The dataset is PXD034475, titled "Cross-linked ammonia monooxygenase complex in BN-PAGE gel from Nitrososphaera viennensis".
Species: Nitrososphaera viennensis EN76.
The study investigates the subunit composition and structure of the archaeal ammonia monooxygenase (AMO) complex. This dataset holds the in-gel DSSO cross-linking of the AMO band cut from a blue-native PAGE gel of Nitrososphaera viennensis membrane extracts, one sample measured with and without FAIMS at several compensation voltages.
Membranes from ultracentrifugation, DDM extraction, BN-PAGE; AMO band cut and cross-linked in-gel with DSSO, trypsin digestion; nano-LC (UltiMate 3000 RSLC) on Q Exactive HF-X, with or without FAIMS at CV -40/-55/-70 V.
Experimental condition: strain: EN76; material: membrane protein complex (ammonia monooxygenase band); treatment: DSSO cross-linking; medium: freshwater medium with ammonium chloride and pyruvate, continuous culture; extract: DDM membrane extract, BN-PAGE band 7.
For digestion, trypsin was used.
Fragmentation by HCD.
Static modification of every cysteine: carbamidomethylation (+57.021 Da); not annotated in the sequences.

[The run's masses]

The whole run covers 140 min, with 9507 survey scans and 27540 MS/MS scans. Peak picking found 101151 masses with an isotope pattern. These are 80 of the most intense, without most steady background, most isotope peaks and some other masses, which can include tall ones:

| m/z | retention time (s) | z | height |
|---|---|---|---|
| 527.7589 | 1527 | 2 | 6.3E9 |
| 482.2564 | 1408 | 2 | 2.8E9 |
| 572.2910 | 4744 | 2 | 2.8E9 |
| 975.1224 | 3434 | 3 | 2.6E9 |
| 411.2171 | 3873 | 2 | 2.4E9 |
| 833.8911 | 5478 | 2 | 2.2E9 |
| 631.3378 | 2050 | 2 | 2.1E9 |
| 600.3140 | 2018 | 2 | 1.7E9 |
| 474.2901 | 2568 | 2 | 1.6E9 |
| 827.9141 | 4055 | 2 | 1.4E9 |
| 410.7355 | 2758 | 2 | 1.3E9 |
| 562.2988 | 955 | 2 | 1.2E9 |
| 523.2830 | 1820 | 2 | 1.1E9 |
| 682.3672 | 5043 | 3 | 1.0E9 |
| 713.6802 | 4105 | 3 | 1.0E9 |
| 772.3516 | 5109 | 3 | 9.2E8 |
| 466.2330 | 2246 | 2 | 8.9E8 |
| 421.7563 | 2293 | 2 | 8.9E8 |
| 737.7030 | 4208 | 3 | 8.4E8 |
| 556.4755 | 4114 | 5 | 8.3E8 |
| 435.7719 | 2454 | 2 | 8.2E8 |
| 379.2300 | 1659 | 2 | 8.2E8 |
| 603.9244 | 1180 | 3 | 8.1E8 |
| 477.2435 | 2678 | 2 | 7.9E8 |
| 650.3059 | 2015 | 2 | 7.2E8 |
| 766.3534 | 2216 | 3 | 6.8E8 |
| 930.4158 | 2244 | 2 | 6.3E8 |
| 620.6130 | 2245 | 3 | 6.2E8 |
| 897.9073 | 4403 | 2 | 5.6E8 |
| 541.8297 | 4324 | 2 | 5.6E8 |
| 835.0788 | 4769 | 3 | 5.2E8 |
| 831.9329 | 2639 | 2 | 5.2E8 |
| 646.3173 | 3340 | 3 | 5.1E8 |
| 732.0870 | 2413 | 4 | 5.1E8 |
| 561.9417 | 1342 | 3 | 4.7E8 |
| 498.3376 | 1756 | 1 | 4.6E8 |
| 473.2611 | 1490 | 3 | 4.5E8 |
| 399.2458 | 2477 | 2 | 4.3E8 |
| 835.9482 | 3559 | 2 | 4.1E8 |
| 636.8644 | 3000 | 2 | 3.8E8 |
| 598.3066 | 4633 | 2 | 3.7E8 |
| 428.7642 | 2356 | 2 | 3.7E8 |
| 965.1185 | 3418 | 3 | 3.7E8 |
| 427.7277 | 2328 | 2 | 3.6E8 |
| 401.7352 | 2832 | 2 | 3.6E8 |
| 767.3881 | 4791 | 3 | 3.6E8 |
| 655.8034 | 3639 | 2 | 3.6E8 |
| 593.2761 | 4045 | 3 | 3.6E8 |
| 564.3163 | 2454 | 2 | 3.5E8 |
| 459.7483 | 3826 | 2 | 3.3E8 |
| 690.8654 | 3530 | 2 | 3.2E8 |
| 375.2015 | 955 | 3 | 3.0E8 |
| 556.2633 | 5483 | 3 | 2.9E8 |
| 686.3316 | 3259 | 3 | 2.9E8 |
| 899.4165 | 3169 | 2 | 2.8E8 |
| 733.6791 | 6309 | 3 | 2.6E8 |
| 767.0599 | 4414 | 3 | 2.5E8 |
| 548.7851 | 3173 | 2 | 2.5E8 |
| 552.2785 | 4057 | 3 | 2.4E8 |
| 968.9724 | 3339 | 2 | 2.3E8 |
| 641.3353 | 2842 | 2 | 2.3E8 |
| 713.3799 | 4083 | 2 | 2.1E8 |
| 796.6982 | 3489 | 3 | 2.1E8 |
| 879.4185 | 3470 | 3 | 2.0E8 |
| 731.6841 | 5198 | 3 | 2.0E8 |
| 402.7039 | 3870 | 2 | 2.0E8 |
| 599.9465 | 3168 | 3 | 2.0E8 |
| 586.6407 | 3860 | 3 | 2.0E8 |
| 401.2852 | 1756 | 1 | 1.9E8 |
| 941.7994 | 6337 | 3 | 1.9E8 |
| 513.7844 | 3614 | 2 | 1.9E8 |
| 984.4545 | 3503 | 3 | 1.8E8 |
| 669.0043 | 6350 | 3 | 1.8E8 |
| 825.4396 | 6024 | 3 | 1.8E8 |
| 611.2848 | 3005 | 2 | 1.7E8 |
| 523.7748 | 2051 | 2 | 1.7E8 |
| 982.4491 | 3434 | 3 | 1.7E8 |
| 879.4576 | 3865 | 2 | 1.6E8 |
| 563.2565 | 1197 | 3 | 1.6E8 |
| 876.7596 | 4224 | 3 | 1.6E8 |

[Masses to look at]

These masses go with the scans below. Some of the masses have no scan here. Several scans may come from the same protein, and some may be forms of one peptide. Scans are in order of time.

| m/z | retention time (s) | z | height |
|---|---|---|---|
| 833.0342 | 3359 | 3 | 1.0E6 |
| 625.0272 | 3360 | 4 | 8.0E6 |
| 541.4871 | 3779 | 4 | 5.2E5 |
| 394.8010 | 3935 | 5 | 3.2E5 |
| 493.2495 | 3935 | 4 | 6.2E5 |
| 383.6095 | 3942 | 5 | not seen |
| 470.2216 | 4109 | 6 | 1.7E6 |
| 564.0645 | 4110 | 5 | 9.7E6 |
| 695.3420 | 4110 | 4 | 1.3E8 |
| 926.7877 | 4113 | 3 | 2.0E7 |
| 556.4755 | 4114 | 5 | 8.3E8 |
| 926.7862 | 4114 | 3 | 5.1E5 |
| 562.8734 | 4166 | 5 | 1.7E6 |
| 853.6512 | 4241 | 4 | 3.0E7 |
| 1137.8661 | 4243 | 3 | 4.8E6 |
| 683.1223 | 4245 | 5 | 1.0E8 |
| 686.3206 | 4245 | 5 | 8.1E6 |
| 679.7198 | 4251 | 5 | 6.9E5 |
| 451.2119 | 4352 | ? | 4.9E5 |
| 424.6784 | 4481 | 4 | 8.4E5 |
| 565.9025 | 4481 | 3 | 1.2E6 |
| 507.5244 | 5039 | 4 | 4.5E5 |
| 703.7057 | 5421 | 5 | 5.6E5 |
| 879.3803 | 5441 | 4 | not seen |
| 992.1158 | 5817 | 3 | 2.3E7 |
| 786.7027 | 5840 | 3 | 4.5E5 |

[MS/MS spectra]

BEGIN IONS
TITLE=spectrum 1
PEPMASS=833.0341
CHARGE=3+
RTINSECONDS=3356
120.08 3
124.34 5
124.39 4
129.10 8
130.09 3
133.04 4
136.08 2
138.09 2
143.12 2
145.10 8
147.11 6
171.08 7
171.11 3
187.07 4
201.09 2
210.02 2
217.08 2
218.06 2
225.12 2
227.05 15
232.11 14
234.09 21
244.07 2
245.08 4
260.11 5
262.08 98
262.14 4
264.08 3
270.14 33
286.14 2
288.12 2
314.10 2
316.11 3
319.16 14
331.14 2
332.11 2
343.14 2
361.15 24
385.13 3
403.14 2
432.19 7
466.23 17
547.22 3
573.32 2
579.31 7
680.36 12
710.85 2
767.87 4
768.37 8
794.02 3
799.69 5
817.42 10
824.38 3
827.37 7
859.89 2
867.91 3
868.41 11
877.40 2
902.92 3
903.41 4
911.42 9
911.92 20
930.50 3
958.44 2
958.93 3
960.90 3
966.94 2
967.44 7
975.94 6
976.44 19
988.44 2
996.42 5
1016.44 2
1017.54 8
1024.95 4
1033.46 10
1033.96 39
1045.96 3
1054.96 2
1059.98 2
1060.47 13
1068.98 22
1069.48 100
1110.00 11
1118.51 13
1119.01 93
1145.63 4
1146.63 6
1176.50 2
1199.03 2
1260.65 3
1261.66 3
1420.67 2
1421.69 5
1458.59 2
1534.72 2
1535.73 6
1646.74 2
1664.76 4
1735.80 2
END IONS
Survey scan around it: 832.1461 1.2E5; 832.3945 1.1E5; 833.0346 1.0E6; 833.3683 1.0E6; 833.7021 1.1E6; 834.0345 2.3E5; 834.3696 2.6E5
Putative IDs:
1. TCVADESAENCDKSLHTLFGDK [very high]
Source protein: Albumin (ALB, P02768, Homo sapiens), a common contaminant
Fragment annotation: 129.10 -> y1-H2O; 130.09 -> y1-NH3; 133.04 -> immonium C(cam); 143.12 -> int. VA-CO; 147.11 -> y1; 171.11 -> int. VA; 187.07 -> int. AD; 201.09 -> int. AE; 217.08 -> int. ES; 232.11 -> int. CV-CO; 234.09 -> a2; 244.07 -> b2-H2O; 245.08 -> int. DE; 260.11 -> int. CV; 262.08 -> b2; 262.14 -> y2; 286.14 -> int. VAD; 288.12 -> int. ESA; 314.10 -> int. DES-H2O; 316.11 -> int. ADE; 319.16 -> y3; 331.14 -> int. CVA; 332.11 -> int. DES; 343.14 -> b3-H2O; 361.15 -> b3; 403.14 -> int. ADES; 432.19 -> b4; 466.23 -> y4; 547.22 -> b5; 573.32 -> y10++; 579.31 -> y5; 680.36 -> y6; 710.85 -> y12++; 767.87 -> y13++; 817.42 -> y7; 867.91 -> y15++; 911.42 -> y16++; 930.50 -> y8; 966.94 -> y17-H2O++; 975.94 -> y17++; 1016.44 -> b18++; 1017.54 -> y9; 1024.95 -> y18-NH3++; 1033.46 -> y18++; 1059.98 -> y19-H2O++; 1060.47 -> y19-NH3++; 1068.98 -> y19++; 1110.00 -> y20-NH3++; 1118.51 -> y20++; 1145.63 -> y10; 1260.65 -> y11; 1261.66 -> y11 isotope; 1534.72 -> y13; 1646.74 -> y14-NH3

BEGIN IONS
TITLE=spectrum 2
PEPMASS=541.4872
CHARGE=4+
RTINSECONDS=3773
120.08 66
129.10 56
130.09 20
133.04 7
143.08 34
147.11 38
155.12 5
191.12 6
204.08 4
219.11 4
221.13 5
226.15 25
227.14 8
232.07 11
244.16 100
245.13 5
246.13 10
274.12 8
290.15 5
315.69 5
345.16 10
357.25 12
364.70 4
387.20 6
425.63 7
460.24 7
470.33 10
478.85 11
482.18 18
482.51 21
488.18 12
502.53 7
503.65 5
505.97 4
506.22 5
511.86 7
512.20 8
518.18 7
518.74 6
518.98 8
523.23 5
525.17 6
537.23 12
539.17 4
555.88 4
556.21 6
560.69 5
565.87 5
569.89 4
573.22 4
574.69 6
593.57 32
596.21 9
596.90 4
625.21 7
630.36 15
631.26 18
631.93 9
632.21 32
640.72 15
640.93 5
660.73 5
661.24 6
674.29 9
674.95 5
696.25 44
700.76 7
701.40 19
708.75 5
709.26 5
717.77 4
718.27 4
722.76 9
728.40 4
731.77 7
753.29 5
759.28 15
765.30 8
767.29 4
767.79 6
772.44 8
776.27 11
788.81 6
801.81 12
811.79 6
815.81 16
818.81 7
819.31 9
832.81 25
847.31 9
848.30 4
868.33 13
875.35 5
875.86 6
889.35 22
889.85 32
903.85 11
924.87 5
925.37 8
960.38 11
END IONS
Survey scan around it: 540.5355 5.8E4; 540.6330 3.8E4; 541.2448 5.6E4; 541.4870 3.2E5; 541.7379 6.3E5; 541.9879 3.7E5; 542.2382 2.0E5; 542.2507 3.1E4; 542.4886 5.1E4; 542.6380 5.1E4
Putative IDs:
1. AAFTECCQAADKAACLLPK, carrying a calcium ion in place of two protons (+37.947 Da) at an undetermined site [high]
Source protein: Albumin (ALB, P02768, Homo sapiens), a common contaminant
Fragment annotation: 120.08 -> immonium F; 129.10 -> y1-H2O; 130.09 -> y1-NH3; 133.04 -> immonium C(cam); 143.08 -> b2; 147.11 -> y1; 226.15 -> y2-H2O; 227.14 -> y2-NH3; 244.16 -> y2; 290.15 -> b3; 315.69 -> y5++; 345.16 -> int. ACL; 357.25 -> y3; 387.20 -> int. CLL; 470.33 -> y4; 505.97 -> y17++++; 506.22 -> y17++++ isotope; 537.23 -> precursor-NH3++++; 630.36 -> y5; 674.29 -> y17+++; 696.25 -> b12++; 701.40 -> y6; 722.76 -> b13-H2O++; 731.77 -> b13++; 767.29 -> b14++; 767.79 -> b14++ isotope; 772.44 -> y7; 847.31 -> b15++; 903.85 -> b16++; 960.38 -> b17++

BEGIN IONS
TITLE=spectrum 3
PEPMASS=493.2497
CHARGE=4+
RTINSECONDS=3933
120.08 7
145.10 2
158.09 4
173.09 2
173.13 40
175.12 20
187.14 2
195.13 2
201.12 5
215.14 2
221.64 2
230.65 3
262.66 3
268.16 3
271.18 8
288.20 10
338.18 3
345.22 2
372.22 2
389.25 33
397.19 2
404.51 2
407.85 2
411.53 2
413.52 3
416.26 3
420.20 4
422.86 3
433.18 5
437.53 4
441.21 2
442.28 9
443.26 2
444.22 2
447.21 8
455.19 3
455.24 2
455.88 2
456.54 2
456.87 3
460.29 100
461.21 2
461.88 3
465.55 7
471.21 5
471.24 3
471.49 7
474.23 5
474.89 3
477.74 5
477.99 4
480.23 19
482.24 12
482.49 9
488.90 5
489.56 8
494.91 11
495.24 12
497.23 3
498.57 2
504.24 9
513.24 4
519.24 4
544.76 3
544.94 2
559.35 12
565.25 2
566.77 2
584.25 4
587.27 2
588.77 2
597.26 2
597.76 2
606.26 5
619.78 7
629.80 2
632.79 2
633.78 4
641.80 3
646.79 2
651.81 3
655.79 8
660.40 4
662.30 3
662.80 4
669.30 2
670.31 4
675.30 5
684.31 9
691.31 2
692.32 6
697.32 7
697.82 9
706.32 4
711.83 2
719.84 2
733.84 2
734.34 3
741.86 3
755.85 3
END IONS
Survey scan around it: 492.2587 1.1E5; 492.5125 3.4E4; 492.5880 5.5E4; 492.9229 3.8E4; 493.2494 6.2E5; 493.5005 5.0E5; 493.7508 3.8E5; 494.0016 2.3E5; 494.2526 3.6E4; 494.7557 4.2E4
Putative IDs:
1. SLHTLFGDKLCTVATLR with a calcium ion in place of two protons (+37.947 Da); the site is not settled [high]
Source protein: Albumin (ALB, P02768, Homo sapiens), a common contaminant
Fragment annotation: 120.08 -> immonium F; 145.10 -> int. AT-CO; 158.09 -> y1-NH3; 173.09 -> int. AT; 173.13 -> a2; 175.12 -> y1; 187.14 -> int. TL-CO; 195.13 -> y3++; 201.12 -> b2; 215.14 -> int. TL; 221.64 -> y4-H2O++; 230.65 -> y4++; 271.18 -> y2-NH3; 288.20 -> y2; 338.18 -> b3; 372.22 -> y3-NH3; 389.25 -> y3; 437.53 -> b11+++; 442.28 -> y4-H2O; 443.26 -> y4-NH3; 455.19 -> b8++; 460.29 -> y4; 471.21 -> b12+++; 504.24 -> b13+++; 519.24 -> b9++; 544.94 -> y14+++; 559.35 -> y5; 566.77 -> b10-H2O++; 646.79 -> b11-H2O++; 655.79 -> b11++; 660.40 -> y6; 697.32 -> b12-H2O++; 697.82 -> b12-H2O++ isotope; 706.32 -> b12++; 755.85 -> b13++

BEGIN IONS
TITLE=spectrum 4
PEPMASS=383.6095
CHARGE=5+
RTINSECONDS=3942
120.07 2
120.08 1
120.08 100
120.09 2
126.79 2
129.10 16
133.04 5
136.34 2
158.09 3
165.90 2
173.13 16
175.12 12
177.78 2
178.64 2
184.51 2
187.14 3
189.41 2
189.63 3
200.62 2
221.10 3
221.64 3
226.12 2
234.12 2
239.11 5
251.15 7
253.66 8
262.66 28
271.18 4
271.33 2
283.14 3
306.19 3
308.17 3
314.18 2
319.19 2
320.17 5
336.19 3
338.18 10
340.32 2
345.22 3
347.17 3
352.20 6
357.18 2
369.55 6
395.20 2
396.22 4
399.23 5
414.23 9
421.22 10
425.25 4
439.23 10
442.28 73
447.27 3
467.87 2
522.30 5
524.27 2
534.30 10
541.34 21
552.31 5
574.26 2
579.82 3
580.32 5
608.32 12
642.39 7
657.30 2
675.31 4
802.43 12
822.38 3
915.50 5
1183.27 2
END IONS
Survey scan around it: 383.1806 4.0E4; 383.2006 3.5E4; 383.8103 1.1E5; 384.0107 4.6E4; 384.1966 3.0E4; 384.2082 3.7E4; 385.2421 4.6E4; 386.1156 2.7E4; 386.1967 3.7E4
Putative IDs:
1. SLHTLFGDKLCTVAT[Dehydrated]LR [high]
Source protein: Albumin (ALB, P02768, Homo sapiens), a common contaminant
Fragment annotation: 120.08 -> immonium F; 133.04 -> immonium C(cam); 158.09 -> y1-NH3; 173.13 -> a2; 175.12 -> y1; 221.10 -> int. HT-H2O; 221.64 -> y4++; 239.11 -> int. HT; 251.15 -> int. LH; 262.66 -> y5-NH3++; 271.18 -> y5++; 320.17 -> b3-H2O; 338.18 -> b3; 352.20 -> int. LHT; 414.23 -> int. GDKL; 421.22 -> b4-H2O; 425.25 -> y4-NH3; 439.23 -> b4; 442.28 -> y4; 522.30 -> y9++; 534.30 -> b5-H2O; 541.34 -> y5; 552.31 -> b5; 579.82 -> y10++; 608.32 -> y11++; 642.39 -> y6; 802.43 -> y7; 915.50 -> y8

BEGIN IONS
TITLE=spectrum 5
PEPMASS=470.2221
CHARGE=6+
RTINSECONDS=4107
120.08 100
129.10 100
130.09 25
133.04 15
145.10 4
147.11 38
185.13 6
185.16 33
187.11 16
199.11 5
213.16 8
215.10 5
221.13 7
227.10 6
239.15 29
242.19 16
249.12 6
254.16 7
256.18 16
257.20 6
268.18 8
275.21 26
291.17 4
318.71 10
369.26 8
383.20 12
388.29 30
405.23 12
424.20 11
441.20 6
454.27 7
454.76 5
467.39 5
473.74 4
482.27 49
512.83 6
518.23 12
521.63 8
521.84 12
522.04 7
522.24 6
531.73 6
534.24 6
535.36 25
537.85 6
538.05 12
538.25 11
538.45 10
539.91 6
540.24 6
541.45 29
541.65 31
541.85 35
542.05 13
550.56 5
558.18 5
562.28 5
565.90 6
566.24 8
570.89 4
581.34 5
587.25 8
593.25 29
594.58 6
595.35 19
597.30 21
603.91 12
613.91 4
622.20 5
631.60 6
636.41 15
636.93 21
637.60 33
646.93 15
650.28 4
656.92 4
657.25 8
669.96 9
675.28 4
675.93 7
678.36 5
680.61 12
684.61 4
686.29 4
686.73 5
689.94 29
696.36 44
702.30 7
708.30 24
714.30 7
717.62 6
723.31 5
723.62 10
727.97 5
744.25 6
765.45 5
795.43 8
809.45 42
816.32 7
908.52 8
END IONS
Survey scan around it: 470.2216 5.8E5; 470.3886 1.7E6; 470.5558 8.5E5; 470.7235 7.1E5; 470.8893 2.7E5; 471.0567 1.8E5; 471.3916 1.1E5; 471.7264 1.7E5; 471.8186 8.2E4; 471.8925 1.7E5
Putative IDs:
1. LVRPEVDVMCTAFHDNEETFLKK with a calcium ion in place of two protons (+37.947 Da); the site is not settled [high]
Source protein: Albumin (ALB, P02768, Homo sapiens), a common contaminant
Fragment annotation: 120.08 -> immonium F; 129.10 -> y1-H2O; 130.09 -> y1-NH3; 133.04 -> immonium C(cam); 147.11 -> y1; 185.13 -> b3++; 185.16 -> a2; 213.16 -> b2; 257.20 -> y2-H2O; 268.18 -> y4++; 275.21 -> y2; 318.71 -> y5++; 369.26 -> b3; 383.20 -> int. RPE; 388.29 -> y3; 405.23 -> b7++; 441.20 -> int. PEVD; 454.76 -> b8++; 467.39 -> precursor-NH3^6; 482.27 -> int. VRPE; 535.36 -> y4; 539.91 -> y13+++; 540.24 -> y13+++ isotope; 593.25 -> y14+++; 595.35 -> b5; 636.41 -> y5; 636.93 -> y15+++; 669.96 -> y16+++; 708.30 -> y17+++; 723.31 -> y11++; 765.45 -> y6; 809.45 -> b7; 908.52 -> b8

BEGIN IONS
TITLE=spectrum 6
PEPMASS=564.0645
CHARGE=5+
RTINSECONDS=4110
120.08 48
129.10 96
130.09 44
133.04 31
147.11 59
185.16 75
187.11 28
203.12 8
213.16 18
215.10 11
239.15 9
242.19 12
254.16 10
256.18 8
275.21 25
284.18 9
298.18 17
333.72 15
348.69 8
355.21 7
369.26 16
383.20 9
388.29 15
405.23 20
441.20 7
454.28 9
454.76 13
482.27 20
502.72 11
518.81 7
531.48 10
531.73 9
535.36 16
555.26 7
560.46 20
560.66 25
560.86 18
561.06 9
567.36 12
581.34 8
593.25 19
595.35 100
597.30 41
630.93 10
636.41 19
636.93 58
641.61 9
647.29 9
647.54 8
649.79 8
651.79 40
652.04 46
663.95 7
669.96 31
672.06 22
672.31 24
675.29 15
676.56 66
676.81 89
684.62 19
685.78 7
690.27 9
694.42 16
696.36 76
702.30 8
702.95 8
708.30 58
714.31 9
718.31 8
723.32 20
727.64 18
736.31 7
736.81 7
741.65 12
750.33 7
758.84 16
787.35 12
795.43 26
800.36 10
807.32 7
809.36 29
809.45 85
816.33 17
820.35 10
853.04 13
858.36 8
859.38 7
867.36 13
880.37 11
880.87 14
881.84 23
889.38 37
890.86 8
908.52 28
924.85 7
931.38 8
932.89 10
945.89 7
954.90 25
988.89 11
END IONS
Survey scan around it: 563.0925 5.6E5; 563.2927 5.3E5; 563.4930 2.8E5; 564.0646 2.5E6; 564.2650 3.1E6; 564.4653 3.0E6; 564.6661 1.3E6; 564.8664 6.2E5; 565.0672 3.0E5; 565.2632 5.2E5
The same neutral mass as scan 5, at another charge and at about the same time. Shared peaks include scan 5's y3, y4, y5, y11++, y14+++, y15+++, y16+++ and y17+++.
Putative IDs:
1. LVRPEVDVMCTAFHDNEETFLKK, carrying a calcium ion in place of two protons (+37.947 Da) at an undetermined site [high]
Source protein: Albumin (ALB, P02768, Homo sapiens), a common contaminant
Fragment annotation: 120.08 -> immonium F; 129.10 -> y1-H2O; 130.09 -> y1-NH3; 133.04 -> immonium C(cam); 147.11 -> y1; 185.16 -> a2; 187.11 -> int. VD-CO; 213.16 -> b2; 215.10 -> int. VD; 242.19 -> int. LK; 254.16 -> int. RP; 256.18 -> int. VR; 275.21 -> y2; 298.18 -> b5++; 369.26 -> b3; 383.20 -> int. RPE; 388.29 -> y3; 405.23 -> b7++; 441.20 -> int. PEVD; 454.76 -> b8++; 482.27 -> int. VRPE; 535.36 -> y4; 560.46 -> precursor-H2O^5; 560.66 -> precursor-NH3^5; 560.86 -> precursor-NH3^5 isotope; 561.06 -> precursor-NH3^5 2nd isotope; 567.36 -> a5; 593.25 -> y14+++; 595.35 -> b5; 636.41 -> y5; 636.93 -> y15+++; 641.61 -> b16+++; 649.79 -> y10++; 669.96 -> y16+++; 684.62 -> b17+++; 694.42 -> b6; 708.30 -> y17+++; 714.31 -> y11-H2O++; 723.32 -> y11++; 727.64 -> b18+++; 750.33 -> y12-NH3++; 758.84 -> y12++; 800.36 -> y13-H2O++; 809.36 -> y13++; 809.45 -> b7; 880.37 -> y14-H2O++; 880.87 -> y14-NH3++; 889.38 -> y14++; 908.52 -> b8; 945.89 -> y15-H2O++; 954.90 -> y15++

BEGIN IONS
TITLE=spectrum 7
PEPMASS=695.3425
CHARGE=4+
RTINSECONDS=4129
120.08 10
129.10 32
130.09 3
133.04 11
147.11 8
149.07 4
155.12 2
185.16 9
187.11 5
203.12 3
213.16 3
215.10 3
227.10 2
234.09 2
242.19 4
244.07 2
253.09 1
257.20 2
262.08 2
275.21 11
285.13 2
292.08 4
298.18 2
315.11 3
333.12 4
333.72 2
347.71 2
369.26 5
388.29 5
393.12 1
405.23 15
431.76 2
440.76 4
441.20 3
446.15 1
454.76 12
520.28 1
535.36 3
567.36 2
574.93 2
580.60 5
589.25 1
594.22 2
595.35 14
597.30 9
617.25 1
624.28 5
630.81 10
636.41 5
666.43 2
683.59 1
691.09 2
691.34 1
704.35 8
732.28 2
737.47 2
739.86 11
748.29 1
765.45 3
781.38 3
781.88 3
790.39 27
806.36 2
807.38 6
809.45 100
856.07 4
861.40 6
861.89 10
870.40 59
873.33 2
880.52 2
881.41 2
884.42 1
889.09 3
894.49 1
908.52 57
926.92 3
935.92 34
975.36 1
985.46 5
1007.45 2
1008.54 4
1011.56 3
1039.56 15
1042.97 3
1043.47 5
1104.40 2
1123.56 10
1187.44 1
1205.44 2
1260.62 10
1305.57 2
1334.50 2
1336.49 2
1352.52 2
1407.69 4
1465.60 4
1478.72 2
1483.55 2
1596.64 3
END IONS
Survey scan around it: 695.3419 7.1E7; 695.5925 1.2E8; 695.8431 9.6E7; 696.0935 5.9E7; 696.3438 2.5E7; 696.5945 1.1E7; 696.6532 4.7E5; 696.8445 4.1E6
Against scan 6, the neutral mass is about 37.95 Da lighter. Shared peaks include scan 6's b7++, b8, b8++, y1, y2, y3, y4 and y5. Shifted by that mass, divided by the ion's charge: that scan's y10++ to 630.81, y11++ to 704.35, y12++ to 739.86, y13++ to 790.39, y14++ to 870.40.
Putative IDs:
1. LVRPEVDVMCTAFHDNEETFLKK [very high]
Source protein: Albumin (ALB, P02768, Homo sapiens), a common contaminant
Fragment annotation: 120.08 -> immonium F; 129.10 -> y1-H2O; 130.09 -> y1-NH3; 133.04 -> immonium C(cam); 147.11 -> y1; 185.16 -> a2; 187.11 -> int. VD-CO; 213.16 -> b2; 215.10 -> int. VD; 227.10 -> int. PE; 234.09 -> int. CT-CO; 242.19 -> int. LK; 244.07 -> int. CT-H2O; 253.09 -> int. HD; 257.20 -> y2-H2O; 262.08 -> int. CT; 275.21 -> y2; 285.13 -> int. FH; 292.08 -> int. MC; 298.18 -> b5++; 315.11 -> int. CTA-H2O; 333.12 -> int. CTA; 347.71 -> b6++; 369.26 -> b3; 388.29 -> y3; 393.12 -> int. MCT; 405.23 -> b7++; 441.20 -> int. PEVD; 454.76 -> b8++; 520.28 -> b9++; 535.36 -> y4; 567.36 -> a5; 580.60 -> y14+++; 595.35 -> b5; 624.28 -> y15+++; 630.81 -> y10++; 636.41 -> y5; 691.09 -> precursor-NH3++++; 691.34 -> precursor-NH3++++ isotope; 704.35 -> y11++; 739.86 -> y12++; 765.45 -> y6; 781.38 -> y13-H2O++; 781.88 -> y13-NH3++; 790.39 -> y13++; 809.45 -> b7; 856.07 -> y21+++; 861.40 -> y14-H2O++; 861.89 -> y14-NH3++; 870.40 -> y14++; 880.52 -> a8; 889.09 -> y22+++; 894.49 -> y7; 908.52 -> b8; 926.92 -> y15-H2O++; 935.92 -> y15++; 985.46 -> y16++; 1007.45 -> b17++; 1008.54 -> y8; 1011.56 -> a9; 1039.56 -> b9; 1042.97 -> y17++; 1043.47 -> y17++ isotope; 1123.56 -> y9; 1260.62 -> y10; 1407.69 -> y11; 1478.72 -> y12

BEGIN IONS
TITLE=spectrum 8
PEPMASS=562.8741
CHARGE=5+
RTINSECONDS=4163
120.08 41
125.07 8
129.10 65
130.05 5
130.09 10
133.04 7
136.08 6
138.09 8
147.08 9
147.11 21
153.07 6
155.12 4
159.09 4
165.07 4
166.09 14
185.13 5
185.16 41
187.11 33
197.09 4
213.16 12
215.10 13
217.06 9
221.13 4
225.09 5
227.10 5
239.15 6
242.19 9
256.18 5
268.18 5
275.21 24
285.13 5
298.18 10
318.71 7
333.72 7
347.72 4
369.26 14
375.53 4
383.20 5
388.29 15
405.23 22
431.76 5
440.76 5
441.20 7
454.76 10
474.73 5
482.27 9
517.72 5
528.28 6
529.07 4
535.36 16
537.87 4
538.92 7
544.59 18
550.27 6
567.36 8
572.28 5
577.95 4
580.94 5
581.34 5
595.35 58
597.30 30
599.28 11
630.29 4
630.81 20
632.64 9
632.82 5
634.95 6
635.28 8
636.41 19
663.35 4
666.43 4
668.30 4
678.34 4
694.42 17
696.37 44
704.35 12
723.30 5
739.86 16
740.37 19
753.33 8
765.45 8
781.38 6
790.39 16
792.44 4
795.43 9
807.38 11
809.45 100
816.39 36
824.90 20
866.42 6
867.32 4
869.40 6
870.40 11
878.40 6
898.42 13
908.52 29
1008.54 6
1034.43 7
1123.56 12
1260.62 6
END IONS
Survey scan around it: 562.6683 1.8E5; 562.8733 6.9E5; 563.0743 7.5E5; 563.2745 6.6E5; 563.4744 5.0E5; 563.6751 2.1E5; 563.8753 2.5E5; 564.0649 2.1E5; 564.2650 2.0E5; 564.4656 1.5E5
Putative IDs: unassigned

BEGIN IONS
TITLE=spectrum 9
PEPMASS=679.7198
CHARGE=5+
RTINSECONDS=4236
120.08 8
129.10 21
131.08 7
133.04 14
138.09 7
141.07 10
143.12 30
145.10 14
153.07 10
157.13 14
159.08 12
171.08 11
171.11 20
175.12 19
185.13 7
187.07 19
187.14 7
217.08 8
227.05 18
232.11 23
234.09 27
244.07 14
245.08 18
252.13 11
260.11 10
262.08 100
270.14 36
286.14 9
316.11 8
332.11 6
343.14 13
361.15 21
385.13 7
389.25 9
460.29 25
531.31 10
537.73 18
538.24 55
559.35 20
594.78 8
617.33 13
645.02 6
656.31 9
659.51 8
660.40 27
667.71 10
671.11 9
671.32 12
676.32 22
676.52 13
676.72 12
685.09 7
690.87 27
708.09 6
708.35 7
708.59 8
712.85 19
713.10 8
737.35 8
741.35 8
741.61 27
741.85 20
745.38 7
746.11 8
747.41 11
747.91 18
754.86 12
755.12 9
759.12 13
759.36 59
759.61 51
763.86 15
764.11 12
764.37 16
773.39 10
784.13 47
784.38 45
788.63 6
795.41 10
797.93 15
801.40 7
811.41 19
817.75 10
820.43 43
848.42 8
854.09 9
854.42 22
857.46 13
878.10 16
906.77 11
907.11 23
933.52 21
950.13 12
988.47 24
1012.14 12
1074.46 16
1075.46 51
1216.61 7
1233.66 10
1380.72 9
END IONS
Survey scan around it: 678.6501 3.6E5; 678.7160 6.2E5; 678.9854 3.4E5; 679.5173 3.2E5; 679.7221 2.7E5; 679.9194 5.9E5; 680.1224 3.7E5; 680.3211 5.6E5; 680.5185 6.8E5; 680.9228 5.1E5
Compared with scan 1, the neutral mass is about 897.48 Da heavier. The peaks in common include that scan's b2 and b3. Moved by the same mass, divided by the ion's charge: that scan's y13++ to 1216.61 (y21++ here).
Putative IDs:
1. TCVADESAEN[Ammonia-loss]CDKSLHTLFGDKLCTVATLR [moderate]
Source protein: Albumin (ALB, P02768, Homo sapiens), a common contaminant, if the peptide is right
Fragment annotation: 120.08 -> immonium F; 133.04 -> immonium C(cam); 175.12 -> y1; 234.09 -> a2; 244.07 -> b2-H2O; 262.08 -> b2; 286.14 -> int. VAD; 316.11 -> int. ADE; 332.11 -> int. DES; 343.14 -> b3-H2O; 361.15 -> b3; 385.13 -> int. SAEN[Ammonia-loss]; 389.25 -> y3; 460.29 -> y4; 531.31 -> y9++; 559.35 -> y5; 617.33 -> y11++; 660.40 -> y6; 676.32 -> precursor-NH3^5; 676.52 -> precursor-NH3^5 isotope; 676.72 -> precursor-NH3^5 2nd isotope; 690.87 -> y12++; 747.41 -> y13++; 747.91 -> y13++ isotope; 797.93 -> y14++; 811.41 -> y21+++; 820.43 -> y7; 854.42 -> y22+++; 857.46 -> y15-H2O++; 878.10 -> y23+++; 907.11 -> y24+++; 933.52 -> y8; 950.13 -> y25+++; 988.47 -> y26+++; 1012.14 -> y27+++; 1216.61 -> y21++; 1233.66 -> y11; 1380.72 -> y12

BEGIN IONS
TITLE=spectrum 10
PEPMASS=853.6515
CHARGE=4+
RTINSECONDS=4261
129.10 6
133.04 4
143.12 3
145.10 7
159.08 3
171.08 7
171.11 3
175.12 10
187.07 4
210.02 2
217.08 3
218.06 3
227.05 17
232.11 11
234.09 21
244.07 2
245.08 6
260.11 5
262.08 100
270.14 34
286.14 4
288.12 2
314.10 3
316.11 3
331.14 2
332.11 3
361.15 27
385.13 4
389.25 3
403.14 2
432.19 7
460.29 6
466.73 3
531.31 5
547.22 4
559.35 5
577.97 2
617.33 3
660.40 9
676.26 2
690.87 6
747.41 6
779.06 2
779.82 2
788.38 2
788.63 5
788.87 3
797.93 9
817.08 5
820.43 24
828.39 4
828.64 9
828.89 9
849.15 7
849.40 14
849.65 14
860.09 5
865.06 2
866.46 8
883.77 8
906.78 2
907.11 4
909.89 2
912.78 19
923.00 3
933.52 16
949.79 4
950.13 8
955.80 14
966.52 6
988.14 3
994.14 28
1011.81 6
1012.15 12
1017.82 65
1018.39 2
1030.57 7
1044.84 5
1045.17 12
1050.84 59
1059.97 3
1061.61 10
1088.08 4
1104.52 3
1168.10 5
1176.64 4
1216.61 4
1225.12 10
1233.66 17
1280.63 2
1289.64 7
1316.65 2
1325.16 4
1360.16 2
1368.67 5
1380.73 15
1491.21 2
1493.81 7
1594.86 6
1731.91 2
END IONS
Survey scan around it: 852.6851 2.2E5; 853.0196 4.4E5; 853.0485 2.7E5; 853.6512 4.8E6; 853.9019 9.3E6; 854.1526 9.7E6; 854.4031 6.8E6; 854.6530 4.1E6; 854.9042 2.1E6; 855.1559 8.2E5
Against scan 1, this peptide measures about 914.50 Da heavier. Shared peaks include that scan's b2, b3, b4 and b5. Shifted by that mass: that scan's y1 to 1061.61 (y9 here), y2 to 1176.64 (y10 here), y3 to 1233.66 (y11 here), y4 to 1380.73 (y12 here), y5 to 1493.81 (y13 here).
Putative IDs:
1. TCVADESAENCDKSLHTLFGDKLCTVATLR [very high]
Source protein: Albumin (ALB, P02768, Homo sapiens), a common contaminant
Fragment annotation: 133.04 -> immonium C(cam); 143.12 -> int. VA-CO; 159.08 -> int. SA; 171.11 -> int. VA; 175.12 -> y1; 187.07 -> int. AD; 217.08 -> int. ES; 232.11 -> int. CV-CO; 234.09 -> a2; 244.07 -> b2-H2O; 245.08 -> int. DE; 260.11 -> int. CV; 262.08 -> b2; 286.14 -> int. VAD; 288.12 -> int. ESA; 314.10 -> int. DES-H2O; 316.11 -> int. ADE; 331.14 -> int. CVA; 332.11 -> int. DES; 361.15 -> b3; 389.25 -> y3; 403.14 -> int. ADES; 432.19 -> b4; 460.29 -> y4; 531.31 -> y9++; 547.22 -> b5; 559.35 -> y5; 577.97 -> y15+++; 617.33 -> y11++; 660.40 -> y6; 676.26 -> b6; 690.87 -> y12++; 747.41 -> y13++; 779.06 -> y20+++; 788.38 -> y28++++; 788.63 -> y28++++ isotope; 797.93 -> y14++; 817.08 -> y21+++; 820.43 -> y7; 828.39 -> y29++++; 828.64 -> y29++++ isotope; 828.89 -> y29++++ 2nd isotope; 849.15 -> precursor-H2O++++; 849.40 -> precursor-NH3++++; 849.65 -> precursor-NH3++++ isotope; 860.09 -> y22+++; 866.46 -> y15++; 883.77 -> y23+++; 912.78 -> y24+++; 923.00 -> y16++; 933.52 -> y8; 955.80 -> y25+++; 966.52 -> y17++; 994.14 -> y26+++; 1017.82 -> y27+++; 1030.57 -> y18++; 1050.84 -> y28+++; 1061.61 -> y9; 1088.08 -> y19++; 1168.10 -> y20++; 1176.64 -> y10; 1216.61 -> y21-NH3++; 1225.12 -> y21++; 1233.66 -> y11; 1280.63 -> y22-H2O++; 1289.64 -> y22++; 1316.65 -> y23-NH3++; 1325.16 -> y23++; 1360.16 -> y24-NH3++; 1368.67 -> y24++; 1380.73 -> y12; 1493.81 -> y13; 1594.86 -> y14; 1731.91 -> y15

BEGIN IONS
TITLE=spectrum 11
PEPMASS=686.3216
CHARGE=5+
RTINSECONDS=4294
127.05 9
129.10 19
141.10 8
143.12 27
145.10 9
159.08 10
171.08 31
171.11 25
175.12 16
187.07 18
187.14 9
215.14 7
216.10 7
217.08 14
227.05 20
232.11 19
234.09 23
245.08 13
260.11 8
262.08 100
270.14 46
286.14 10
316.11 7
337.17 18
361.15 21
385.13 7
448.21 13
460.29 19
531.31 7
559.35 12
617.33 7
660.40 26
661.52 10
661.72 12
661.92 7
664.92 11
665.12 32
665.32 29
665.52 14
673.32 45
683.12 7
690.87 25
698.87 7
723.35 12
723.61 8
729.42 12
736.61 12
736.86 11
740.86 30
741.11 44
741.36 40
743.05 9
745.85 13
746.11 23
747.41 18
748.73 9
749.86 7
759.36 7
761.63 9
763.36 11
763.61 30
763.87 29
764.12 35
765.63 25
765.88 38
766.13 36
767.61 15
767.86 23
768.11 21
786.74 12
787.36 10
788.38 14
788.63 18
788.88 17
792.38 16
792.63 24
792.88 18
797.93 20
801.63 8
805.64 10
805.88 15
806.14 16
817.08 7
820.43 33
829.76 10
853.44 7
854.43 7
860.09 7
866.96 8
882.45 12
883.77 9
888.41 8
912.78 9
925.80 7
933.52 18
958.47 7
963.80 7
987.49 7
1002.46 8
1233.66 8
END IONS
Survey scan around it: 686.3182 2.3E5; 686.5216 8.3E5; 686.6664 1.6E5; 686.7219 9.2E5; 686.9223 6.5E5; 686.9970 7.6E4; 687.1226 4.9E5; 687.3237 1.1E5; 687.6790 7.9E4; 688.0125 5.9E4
Putative IDs: none found

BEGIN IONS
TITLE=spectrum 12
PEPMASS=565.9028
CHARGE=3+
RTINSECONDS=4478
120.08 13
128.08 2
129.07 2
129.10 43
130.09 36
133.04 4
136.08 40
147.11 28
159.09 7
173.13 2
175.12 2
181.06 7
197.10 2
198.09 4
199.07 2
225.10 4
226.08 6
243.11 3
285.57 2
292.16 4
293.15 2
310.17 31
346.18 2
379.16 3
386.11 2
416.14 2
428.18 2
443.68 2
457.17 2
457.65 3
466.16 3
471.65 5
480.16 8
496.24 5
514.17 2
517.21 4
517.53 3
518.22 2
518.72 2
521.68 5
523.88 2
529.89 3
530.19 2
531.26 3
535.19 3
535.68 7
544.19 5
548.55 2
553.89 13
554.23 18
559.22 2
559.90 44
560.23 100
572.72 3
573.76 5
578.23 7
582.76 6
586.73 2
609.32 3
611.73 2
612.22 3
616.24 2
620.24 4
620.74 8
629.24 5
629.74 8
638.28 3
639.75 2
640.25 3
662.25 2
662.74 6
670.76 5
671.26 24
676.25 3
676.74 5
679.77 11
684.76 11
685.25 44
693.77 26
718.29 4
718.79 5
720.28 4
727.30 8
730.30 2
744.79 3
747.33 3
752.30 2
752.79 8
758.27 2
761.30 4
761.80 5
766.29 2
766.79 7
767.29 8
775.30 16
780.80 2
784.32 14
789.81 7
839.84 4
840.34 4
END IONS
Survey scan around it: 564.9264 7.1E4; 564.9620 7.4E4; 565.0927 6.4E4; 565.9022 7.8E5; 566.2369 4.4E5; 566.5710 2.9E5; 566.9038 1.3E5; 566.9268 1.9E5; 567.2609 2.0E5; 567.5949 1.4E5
Putative IDs:
1. QNCELFEQLGEYK with a calcium ion in place of two protons (+37.947 Da); the site is not settled [high]
Source protein: Albumin (ALB, P02768, Homo sapiens), a common contaminant
Fragment annotation: 120.08 -> immonium F; 129.10 -> y1-H2O; 130.09 -> y1-NH3; 133.04 -> immonium C(cam); 136.08 -> immonium Y; 147.11 -> y1; 225.10 -> b2-H2O; 226.08 -> b2-NH3; 243.11 -> b2; 292.16 -> y2-H2O; 293.15 -> y2-NH3; 310.17 -> y2; 386.11 -> b3-NH3; 496.24 -> y4; 559.90 -> precursor-H2O+++; 560.23 -> precursor-NH3+++; 609.32 -> y5; 638.28 -> y10-H2O++; 718.29 -> y11-H2O++; 718.79 -> y11-NH3++; 727.30 -> y11++; 784.32 -> y12++

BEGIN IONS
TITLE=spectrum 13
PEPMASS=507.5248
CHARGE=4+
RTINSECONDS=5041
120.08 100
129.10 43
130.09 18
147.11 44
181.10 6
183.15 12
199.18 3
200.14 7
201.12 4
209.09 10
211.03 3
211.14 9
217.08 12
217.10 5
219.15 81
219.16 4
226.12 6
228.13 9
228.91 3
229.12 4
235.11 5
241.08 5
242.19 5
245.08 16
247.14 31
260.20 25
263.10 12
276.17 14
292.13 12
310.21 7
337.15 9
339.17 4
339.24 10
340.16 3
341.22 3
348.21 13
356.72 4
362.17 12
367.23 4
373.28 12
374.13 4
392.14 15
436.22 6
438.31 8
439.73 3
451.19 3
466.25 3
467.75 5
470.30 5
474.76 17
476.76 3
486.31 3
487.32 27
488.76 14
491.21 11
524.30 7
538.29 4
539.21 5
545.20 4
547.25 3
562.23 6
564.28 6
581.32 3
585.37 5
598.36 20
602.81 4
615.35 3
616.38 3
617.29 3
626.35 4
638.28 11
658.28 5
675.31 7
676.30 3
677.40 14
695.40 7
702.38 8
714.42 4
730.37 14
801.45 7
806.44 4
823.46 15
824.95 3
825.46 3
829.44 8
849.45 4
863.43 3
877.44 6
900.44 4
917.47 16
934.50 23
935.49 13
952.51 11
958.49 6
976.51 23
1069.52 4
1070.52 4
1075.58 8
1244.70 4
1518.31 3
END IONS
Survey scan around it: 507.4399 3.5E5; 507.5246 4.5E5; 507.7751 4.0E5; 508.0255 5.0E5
Putative IDs:
1. VFDEFKPLVEE[Dehydrated]PQNLIK [moderate]
2. VFDEFKPLVE[Dehydrated]EPQNLIK [very low]
The doubt is over which residue is modified.
Source protein: Albumin (ALB, P02768, Homo sapiens), a common contaminant
Fragment annotation for the first candidate: 120.08 -> immonium F; 129.10 -> y1-H2O; 130.09 -> y1-NH3; 147.11 -> y1; 181.10 -> int. E[Dehydrated]P-CO; 183.15 -> int. PL-CO; 200.14 -> int. NL-CO; 201.12 -> int. VE-CO; 209.09 -> int. E[Dehydrated]P; 211.14 -> int. PL; 217.08 -> int. DE-CO; 219.15 -> a2; 226.12 -> int. PQ; 228.13 -> int. NL; 229.12 -> int. VE; 235.11 -> int. FD-CO; 241.08 -> int. EE[Dehydrated]; 242.19 -> y2-H2O; 245.08 -> int. DE; 247.14 -> b2; 260.20 -> y2; 263.10 -> int. FD; 276.17 -> int. FK; 310.21 -> int. PLV; 337.15 -> int. E[Dehydrated]PQ; 339.24 -> int. KPL; 340.16 -> int. PQN; 341.22 -> int. NLI; 348.21 -> y6-NH3++; 356.72 -> y6++; 362.17 -> b3; 373.28 -> y3; 374.13 -> int. FDE-H2O; 392.14 -> int. FDE; 438.31 -> int. KPLV; 451.19 -> int. E[Dehydrated]PQN; 467.75 -> y8-H2O++; 470.30 -> y4-NH3; 476.76 -> y8++; 486.31 -> int. FKPL; 487.32 -> y4; 488.76 -> b8++; 491.21 -> b4; 538.29 -> b9++; 539.21 -> int. FDEF; 598.36 -> y5-NH3; 602.81 -> b10++; 638.28 -> b5; 695.40 -> y12++; 806.44 -> y7-NH3; 823.46 -> y7; 824.95 -> y14-NH3++; 825.46 -> y14-NH3++ isotope; 863.43 -> b7; 934.50 -> y8-H2O; 935.49 -> y8-NH3; 952.51 -> y8; 958.49 -> b8-H2O; 976.51 -> b8; 1075.58 -> b9; 1244.70 -> y11-NH3

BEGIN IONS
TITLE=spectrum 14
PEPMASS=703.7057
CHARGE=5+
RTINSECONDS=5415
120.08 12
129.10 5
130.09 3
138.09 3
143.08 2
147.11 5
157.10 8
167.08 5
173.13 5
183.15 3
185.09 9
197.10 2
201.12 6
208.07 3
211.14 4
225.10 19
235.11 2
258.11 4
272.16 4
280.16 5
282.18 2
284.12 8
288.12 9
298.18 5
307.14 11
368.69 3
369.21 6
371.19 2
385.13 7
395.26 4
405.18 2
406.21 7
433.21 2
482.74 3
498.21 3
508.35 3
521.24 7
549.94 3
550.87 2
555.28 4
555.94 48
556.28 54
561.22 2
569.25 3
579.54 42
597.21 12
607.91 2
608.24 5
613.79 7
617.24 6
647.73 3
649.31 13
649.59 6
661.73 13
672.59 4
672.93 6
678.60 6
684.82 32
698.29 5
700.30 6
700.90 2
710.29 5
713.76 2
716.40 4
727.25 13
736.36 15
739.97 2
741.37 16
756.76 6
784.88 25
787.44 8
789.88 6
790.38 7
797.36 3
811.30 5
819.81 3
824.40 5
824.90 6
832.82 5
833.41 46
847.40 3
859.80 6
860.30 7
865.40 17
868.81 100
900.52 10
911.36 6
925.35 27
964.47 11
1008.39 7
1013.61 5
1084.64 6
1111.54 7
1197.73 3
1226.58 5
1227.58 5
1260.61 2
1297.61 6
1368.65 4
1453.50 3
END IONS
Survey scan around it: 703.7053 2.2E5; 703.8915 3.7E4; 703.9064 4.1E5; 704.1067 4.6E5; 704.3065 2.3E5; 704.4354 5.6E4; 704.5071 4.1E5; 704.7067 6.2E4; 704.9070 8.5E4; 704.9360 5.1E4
Putative IDs:
1. SHCIAEVENDEMPADLPSLAADFVESKDVCK with a calcium ion in place of two protons (+37.947 Da) (unlocalised) [high]
Source protein: Albumin (ALB, P02768, Homo sapiens), a common contaminant
Fragment annotation: 120.08 -> immonium F; 129.10 -> y1-H2O; 130.09 -> y1-NH3; 143.08 -> int. AA; 147.11 -> y1; 157.10 -> int. PS-CO; 167.08 -> int. PS-H2O; 173.13 -> int. SL-CO; 183.15 -> int. LP-CO; 185.09 -> int. PS; 197.10 -> a2; 201.12 -> int. SL; 211.14 -> int. LP; 225.10 -> b2; 258.11 -> int. AAD; 272.16 -> int. SLA; 280.16 -> int. LPS-H2O; 284.12 -> int. PAD; 298.18 -> int. LPS; 307.14 -> y2; 368.69 -> y6++; 369.21 -> int. PSLA; 371.19 -> int. LAAD; 385.13 -> b3; 405.18 -> int. AADF; 406.21 -> y3; 433.21 -> y7++; 482.74 -> y8++; 498.21 -> b4; 521.24 -> y4; 555.28 -> int. PSLAAD; 555.94 -> y15+++; 556.28 -> y9++; 569.25 -> b5; 597.21 -> b10++; 613.79 -> y10++; 649.31 -> y11++; 661.73 -> b11++; 684.82 -> y12++; 698.29 -> b6; 700.30 -> precursor-NH3^5; 727.25 -> b12++; 736.36 -> y6; 741.37 -> y13++; 784.88 -> y14++; 797.36 -> b7; 811.30 -> b14++; 824.40 -> y15-H2O++; 824.90 -> y15-NH3++; 833.41 -> y15++; 847.40 -> y7-H2O; 859.80 -> b15-H2O++; 860.30 -> b15-NH3++; 865.40 -> y7; 868.81 -> b15++; 925.35 -> b16++; 964.47 -> y8; 1008.39 -> b18-H2O++; 1111.54 -> y9; 1226.58 -> y10; 1227.58 -> y10 isotope; 1297.61 -> y11; 1368.65 -> y12; 1453.50 -> b12

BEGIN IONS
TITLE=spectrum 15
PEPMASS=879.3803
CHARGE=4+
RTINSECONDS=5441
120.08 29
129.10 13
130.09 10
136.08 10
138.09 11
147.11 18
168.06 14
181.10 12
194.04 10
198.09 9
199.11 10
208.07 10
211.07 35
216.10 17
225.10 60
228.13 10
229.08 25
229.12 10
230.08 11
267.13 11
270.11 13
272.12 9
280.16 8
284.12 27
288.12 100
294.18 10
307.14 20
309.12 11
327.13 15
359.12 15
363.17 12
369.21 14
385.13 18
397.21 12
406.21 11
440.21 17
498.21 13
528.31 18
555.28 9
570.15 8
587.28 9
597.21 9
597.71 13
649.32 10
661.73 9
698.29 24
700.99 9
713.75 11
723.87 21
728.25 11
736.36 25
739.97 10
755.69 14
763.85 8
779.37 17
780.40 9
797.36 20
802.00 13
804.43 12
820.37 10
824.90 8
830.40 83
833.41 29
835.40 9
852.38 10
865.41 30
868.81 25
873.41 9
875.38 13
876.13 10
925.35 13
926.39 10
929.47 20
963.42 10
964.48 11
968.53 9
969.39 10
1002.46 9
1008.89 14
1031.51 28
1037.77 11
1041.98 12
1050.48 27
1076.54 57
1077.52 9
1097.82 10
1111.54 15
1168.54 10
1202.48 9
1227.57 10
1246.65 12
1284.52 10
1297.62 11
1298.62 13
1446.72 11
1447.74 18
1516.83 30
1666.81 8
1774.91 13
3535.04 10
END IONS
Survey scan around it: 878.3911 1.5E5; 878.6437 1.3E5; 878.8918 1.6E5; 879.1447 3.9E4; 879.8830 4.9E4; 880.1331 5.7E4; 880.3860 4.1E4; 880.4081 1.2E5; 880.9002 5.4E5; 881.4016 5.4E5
The same neutral mass as scan 14, at another charge and at about the same time. A modification may sit on another residue here, which would move the fragments between the two sites. Recurring here: scan 14's y1, y2, y3, y6, y7, y8, y9 and y15++.
Putative IDs:
1. SHCIAEVENDEMPADLPSLAADFVESKDVCK + a calcium ion in place of two protons (+37.947 Da) (site open) [high]
Source protein: Albumin (ALB, P02768, Homo sapiens), a common contaminant
Fragment annotation: 120.08 -> immonium F; 129.10 -> y1-H2O; 130.09 -> y1-NH3; 147.11 -> y1; 225.10 -> b2; 284.12 -> int. PAD; 307.14 -> y2; 369.21 -> int. PSLA; 385.13 -> b3; 397.21 -> int. PADL; 406.21 -> y3; 498.21 -> b4; 555.28 -> int. PSLAAD; 597.21 -> b10++; 597.71 -> b10++ isotope; 661.73 -> b11++; 698.29 -> b6; 736.36 -> y6; 797.36 -> b7; 824.90 -> y15-NH3++; 833.41 -> y15++; 865.41 -> y7; 868.81 -> b15++; 925.35 -> b16++; 964.48 -> y8; 1031.51 -> y19++; 1111.54 -> y9; 1202.48 -> b22++

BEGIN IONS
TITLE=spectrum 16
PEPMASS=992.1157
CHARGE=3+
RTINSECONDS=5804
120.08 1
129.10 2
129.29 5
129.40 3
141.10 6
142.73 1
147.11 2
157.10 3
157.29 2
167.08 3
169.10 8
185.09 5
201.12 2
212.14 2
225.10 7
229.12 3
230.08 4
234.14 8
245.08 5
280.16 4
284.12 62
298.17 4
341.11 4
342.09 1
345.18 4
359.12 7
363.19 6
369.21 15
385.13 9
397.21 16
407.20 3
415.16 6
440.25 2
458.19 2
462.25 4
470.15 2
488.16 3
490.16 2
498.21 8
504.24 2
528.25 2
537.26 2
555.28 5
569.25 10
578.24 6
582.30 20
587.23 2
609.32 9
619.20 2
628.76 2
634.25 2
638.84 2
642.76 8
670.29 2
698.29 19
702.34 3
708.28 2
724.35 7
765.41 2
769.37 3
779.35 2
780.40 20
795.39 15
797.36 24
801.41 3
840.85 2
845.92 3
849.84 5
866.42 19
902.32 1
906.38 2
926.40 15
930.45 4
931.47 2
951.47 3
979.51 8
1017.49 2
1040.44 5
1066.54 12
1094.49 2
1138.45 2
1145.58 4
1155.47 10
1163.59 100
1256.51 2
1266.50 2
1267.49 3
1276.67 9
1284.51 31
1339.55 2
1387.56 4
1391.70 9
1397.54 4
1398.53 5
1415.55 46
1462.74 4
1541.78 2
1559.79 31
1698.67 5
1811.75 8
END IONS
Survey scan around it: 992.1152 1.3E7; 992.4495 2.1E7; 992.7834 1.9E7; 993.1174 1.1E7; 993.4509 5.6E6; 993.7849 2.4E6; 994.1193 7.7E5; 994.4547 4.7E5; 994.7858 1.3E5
Against scan 15, this peptide measures about 540.17 Da lighter. The peaks in common include scan 15's b2, b3, b4, b6, b7 and y1.
Putative IDs:
1. SHCIAEVENDEMPADLPSLAADFVESK [very high]
Source protein: Albumin (ALB, P02768, Homo sapiens), a common contaminant
Fragment annotation: 120.08 -> immonium F; 129.10 -> y1-H2O; 141.10 -> int. PA-CO; 147.11 -> y1; 157.10 -> int. PS-CO; 167.08 -> int. PS-H2O; 169.10 -> int. PA; 185.09 -> int. PS; 201.12 -> int. SL; 225.10 -> b2; 229.12 -> int. EV; 230.08 -> int. ND; 234.14 -> y2; 245.08 -> int. DE; 280.16 -> int. LPS-H2O; 284.12 -> int. PAD; 298.17 -> int. LPS; 341.11 -> int. END-H2O; 345.18 -> y3-H2O; 359.12 -> int. END; 363.19 -> y3; 369.21 -> int. PSLA; 385.13 -> b3; 397.21 -> int. PADL; 415.16 -> int. MPAD; 440.25 -> int. PSLAA; 458.19 -> int. VEND; 462.25 -> y4; 488.16 -> int. ENDE; 490.16 -> int. NDEM; 498.21 -> b4; 555.28 -> int. PSLAAD; 569.25 -> b5; 578.24 -> b10++; 582.30 -> y11++; 609.32 -> y5; 634.25 -> b11-NH3++; 638.84 -> y12++; 642.76 -> b11++; 670.29 -> a6; 698.29 -> b6; 708.28 -> b12++; 724.35 -> y6; 769.37 -> a7; 779.35 -> b7-H2O; 780.40 -> y15++; 795.39 -> y7; 797.36 -> b7; 845.92 -> y16++; 849.84 -> b15++; 866.42 -> y8; 906.38 -> b16++; 926.40 -> b8; 979.51 -> y9; 1040.44 -> b9; 1066.54 -> y10; 1138.45 -> b10-NH3; 1145.58 -> y11-H2O; 1155.47 -> b10; 1163.59 -> y11; 1256.51 -> a11; 1266.50 -> b11-H2O; 1267.49 -> b11-NH3; 1276.67 -> y12; 1284.51 -> b11; 1387.56 -> a12; 1391.70 -> y13; 1397.54 -> b12-H2O; 1398.53 -> b12-NH3; 1415.55 -> b12; 1462.74 -> y14; 1541.78 -> y15-H2O; 1559.79 -> y15; 1698.67 -> b15; 1811.75 -> b16

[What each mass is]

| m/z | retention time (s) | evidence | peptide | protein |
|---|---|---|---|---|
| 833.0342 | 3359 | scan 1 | TCVADESAENCDKSLHTLFGDK | ALB of Homo sapiens, a contaminant |
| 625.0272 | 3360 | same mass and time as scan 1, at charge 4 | TCVADESAENCDKSLHTLFGDK | ALB of Homo sapiens, a contaminant |
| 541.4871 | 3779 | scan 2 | AAFTECCQAADKAACLLPK, carrying a calcium ion in place of two protons (+37.947 Da) at an undetermined site | ALB of Homo sapiens, a contaminant |
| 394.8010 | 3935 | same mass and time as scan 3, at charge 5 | SLHTLFGDKLCTVATLR with a calcium ion in place of two protons (+37.947 Da) (unlocalised) | ALB of Homo sapiens, a contaminant |
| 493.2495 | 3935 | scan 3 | SLHTLFGDKLCTVATLR with a calcium ion in place of two protons (+37.947 Da); the site is not settled | ALB of Homo sapiens, a contaminant |
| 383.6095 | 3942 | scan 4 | SLHTLFGDKLCTVAT[Dehydrated]LR | ALB of Homo sapiens, a contaminant |
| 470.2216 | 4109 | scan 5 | LVRPEVDVMCTAFHDNEETFLKK with a calcium ion in place of two protons (+37.947 Da) (unlocalised) | ALB of Homo sapiens, a contaminant |
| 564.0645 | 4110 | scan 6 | LVRPEVDVMCTAFHDNEETFLKK and a calcium ion in place of two protons (+37.947 Da), position not fixed by the fragments | ALB of Homo sapiens, a contaminant |
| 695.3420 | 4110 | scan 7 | LVRPEVDVMCTAFHDNEETFLKK | ALB of Homo sapiens, a contaminant |
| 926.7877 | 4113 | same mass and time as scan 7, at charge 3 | LVRPEVDVMCTAFHDNEETFLKK | ALB of Homo sapiens, a contaminant |
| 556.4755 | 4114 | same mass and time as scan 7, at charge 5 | LVRPEVDVMCTAFHDNEETFLKK | ALB of Homo sapiens, a contaminant |
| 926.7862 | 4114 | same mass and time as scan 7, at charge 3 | LVRPEVDVMCTAFHDNEETFLKK | ALB of Homo sapiens, a contaminant |
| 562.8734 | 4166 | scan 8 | unknown | - |
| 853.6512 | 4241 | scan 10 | TCVADESAENCDKSLHTLFGDKLCTVATLR | ALB of Homo sapiens, a contaminant |
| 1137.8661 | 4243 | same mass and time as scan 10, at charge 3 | TCVADESAENCDKSLHTLFGDKLCTVATLR | ALB of Homo sapiens, a contaminant |
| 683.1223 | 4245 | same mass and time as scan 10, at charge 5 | TCVADESAENCDKSLHTLFGDKLCTVATLR | ALB of Homo sapiens, a contaminant |
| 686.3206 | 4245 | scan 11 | unknown | - |
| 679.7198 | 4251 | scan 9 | TCVADESAEN[Ammonia-loss]CDKSLHTLFGDKLCTVATLR (uncertain) | ALB of Homo sapiens, a contaminant, if the peptide is right |
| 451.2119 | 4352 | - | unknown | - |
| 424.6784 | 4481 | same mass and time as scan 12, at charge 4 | QNCELFEQLGEYK + a calcium ion in place of two protons (+37.947 Da) (site open) | ALB of Homo sapiens, a contaminant |
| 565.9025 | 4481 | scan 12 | QNCELFEQLGEYK plus a calcium ion in place of two protons (+37.947 Da), site not determined | ALB of Homo sapiens, a contaminant |
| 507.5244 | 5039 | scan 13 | VFDEFKPLVEE[Dehydrated]PQNLIK (site uncertain) | ALB of Homo sapiens, a contaminant |
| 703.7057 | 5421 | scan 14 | SHCIAEVENDEMPADLPSLAADFVESKDVCK + a calcium ion in place of two protons (+37.947 Da) (site open) | ALB of Homo sapiens, a contaminant |
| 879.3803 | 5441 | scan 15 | SHCIAEVENDEMPADLPSLAADFVESKDVCK + a calcium ion in place of two protons (+37.947 Da) (site open) | ALB of Homo sapiens, a contaminant |
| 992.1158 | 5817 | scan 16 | SHCIAEVENDEMPADLPSLAADFVESK | ALB of Homo sapiens, a contaminant |
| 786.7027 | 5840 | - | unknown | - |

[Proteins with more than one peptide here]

- Scans 1, 2, 3, 4, 5, 6, 7, 10, 12, 13, 14, 15 and 16: 9 peptides of Albumin (ALB, P02768, Homo sapiens), a common contaminant. These scans cover residues 76-105, 139-161, 187-205, 311-341 and 397-426 of its 609 residues. Scan 9 may belong here too.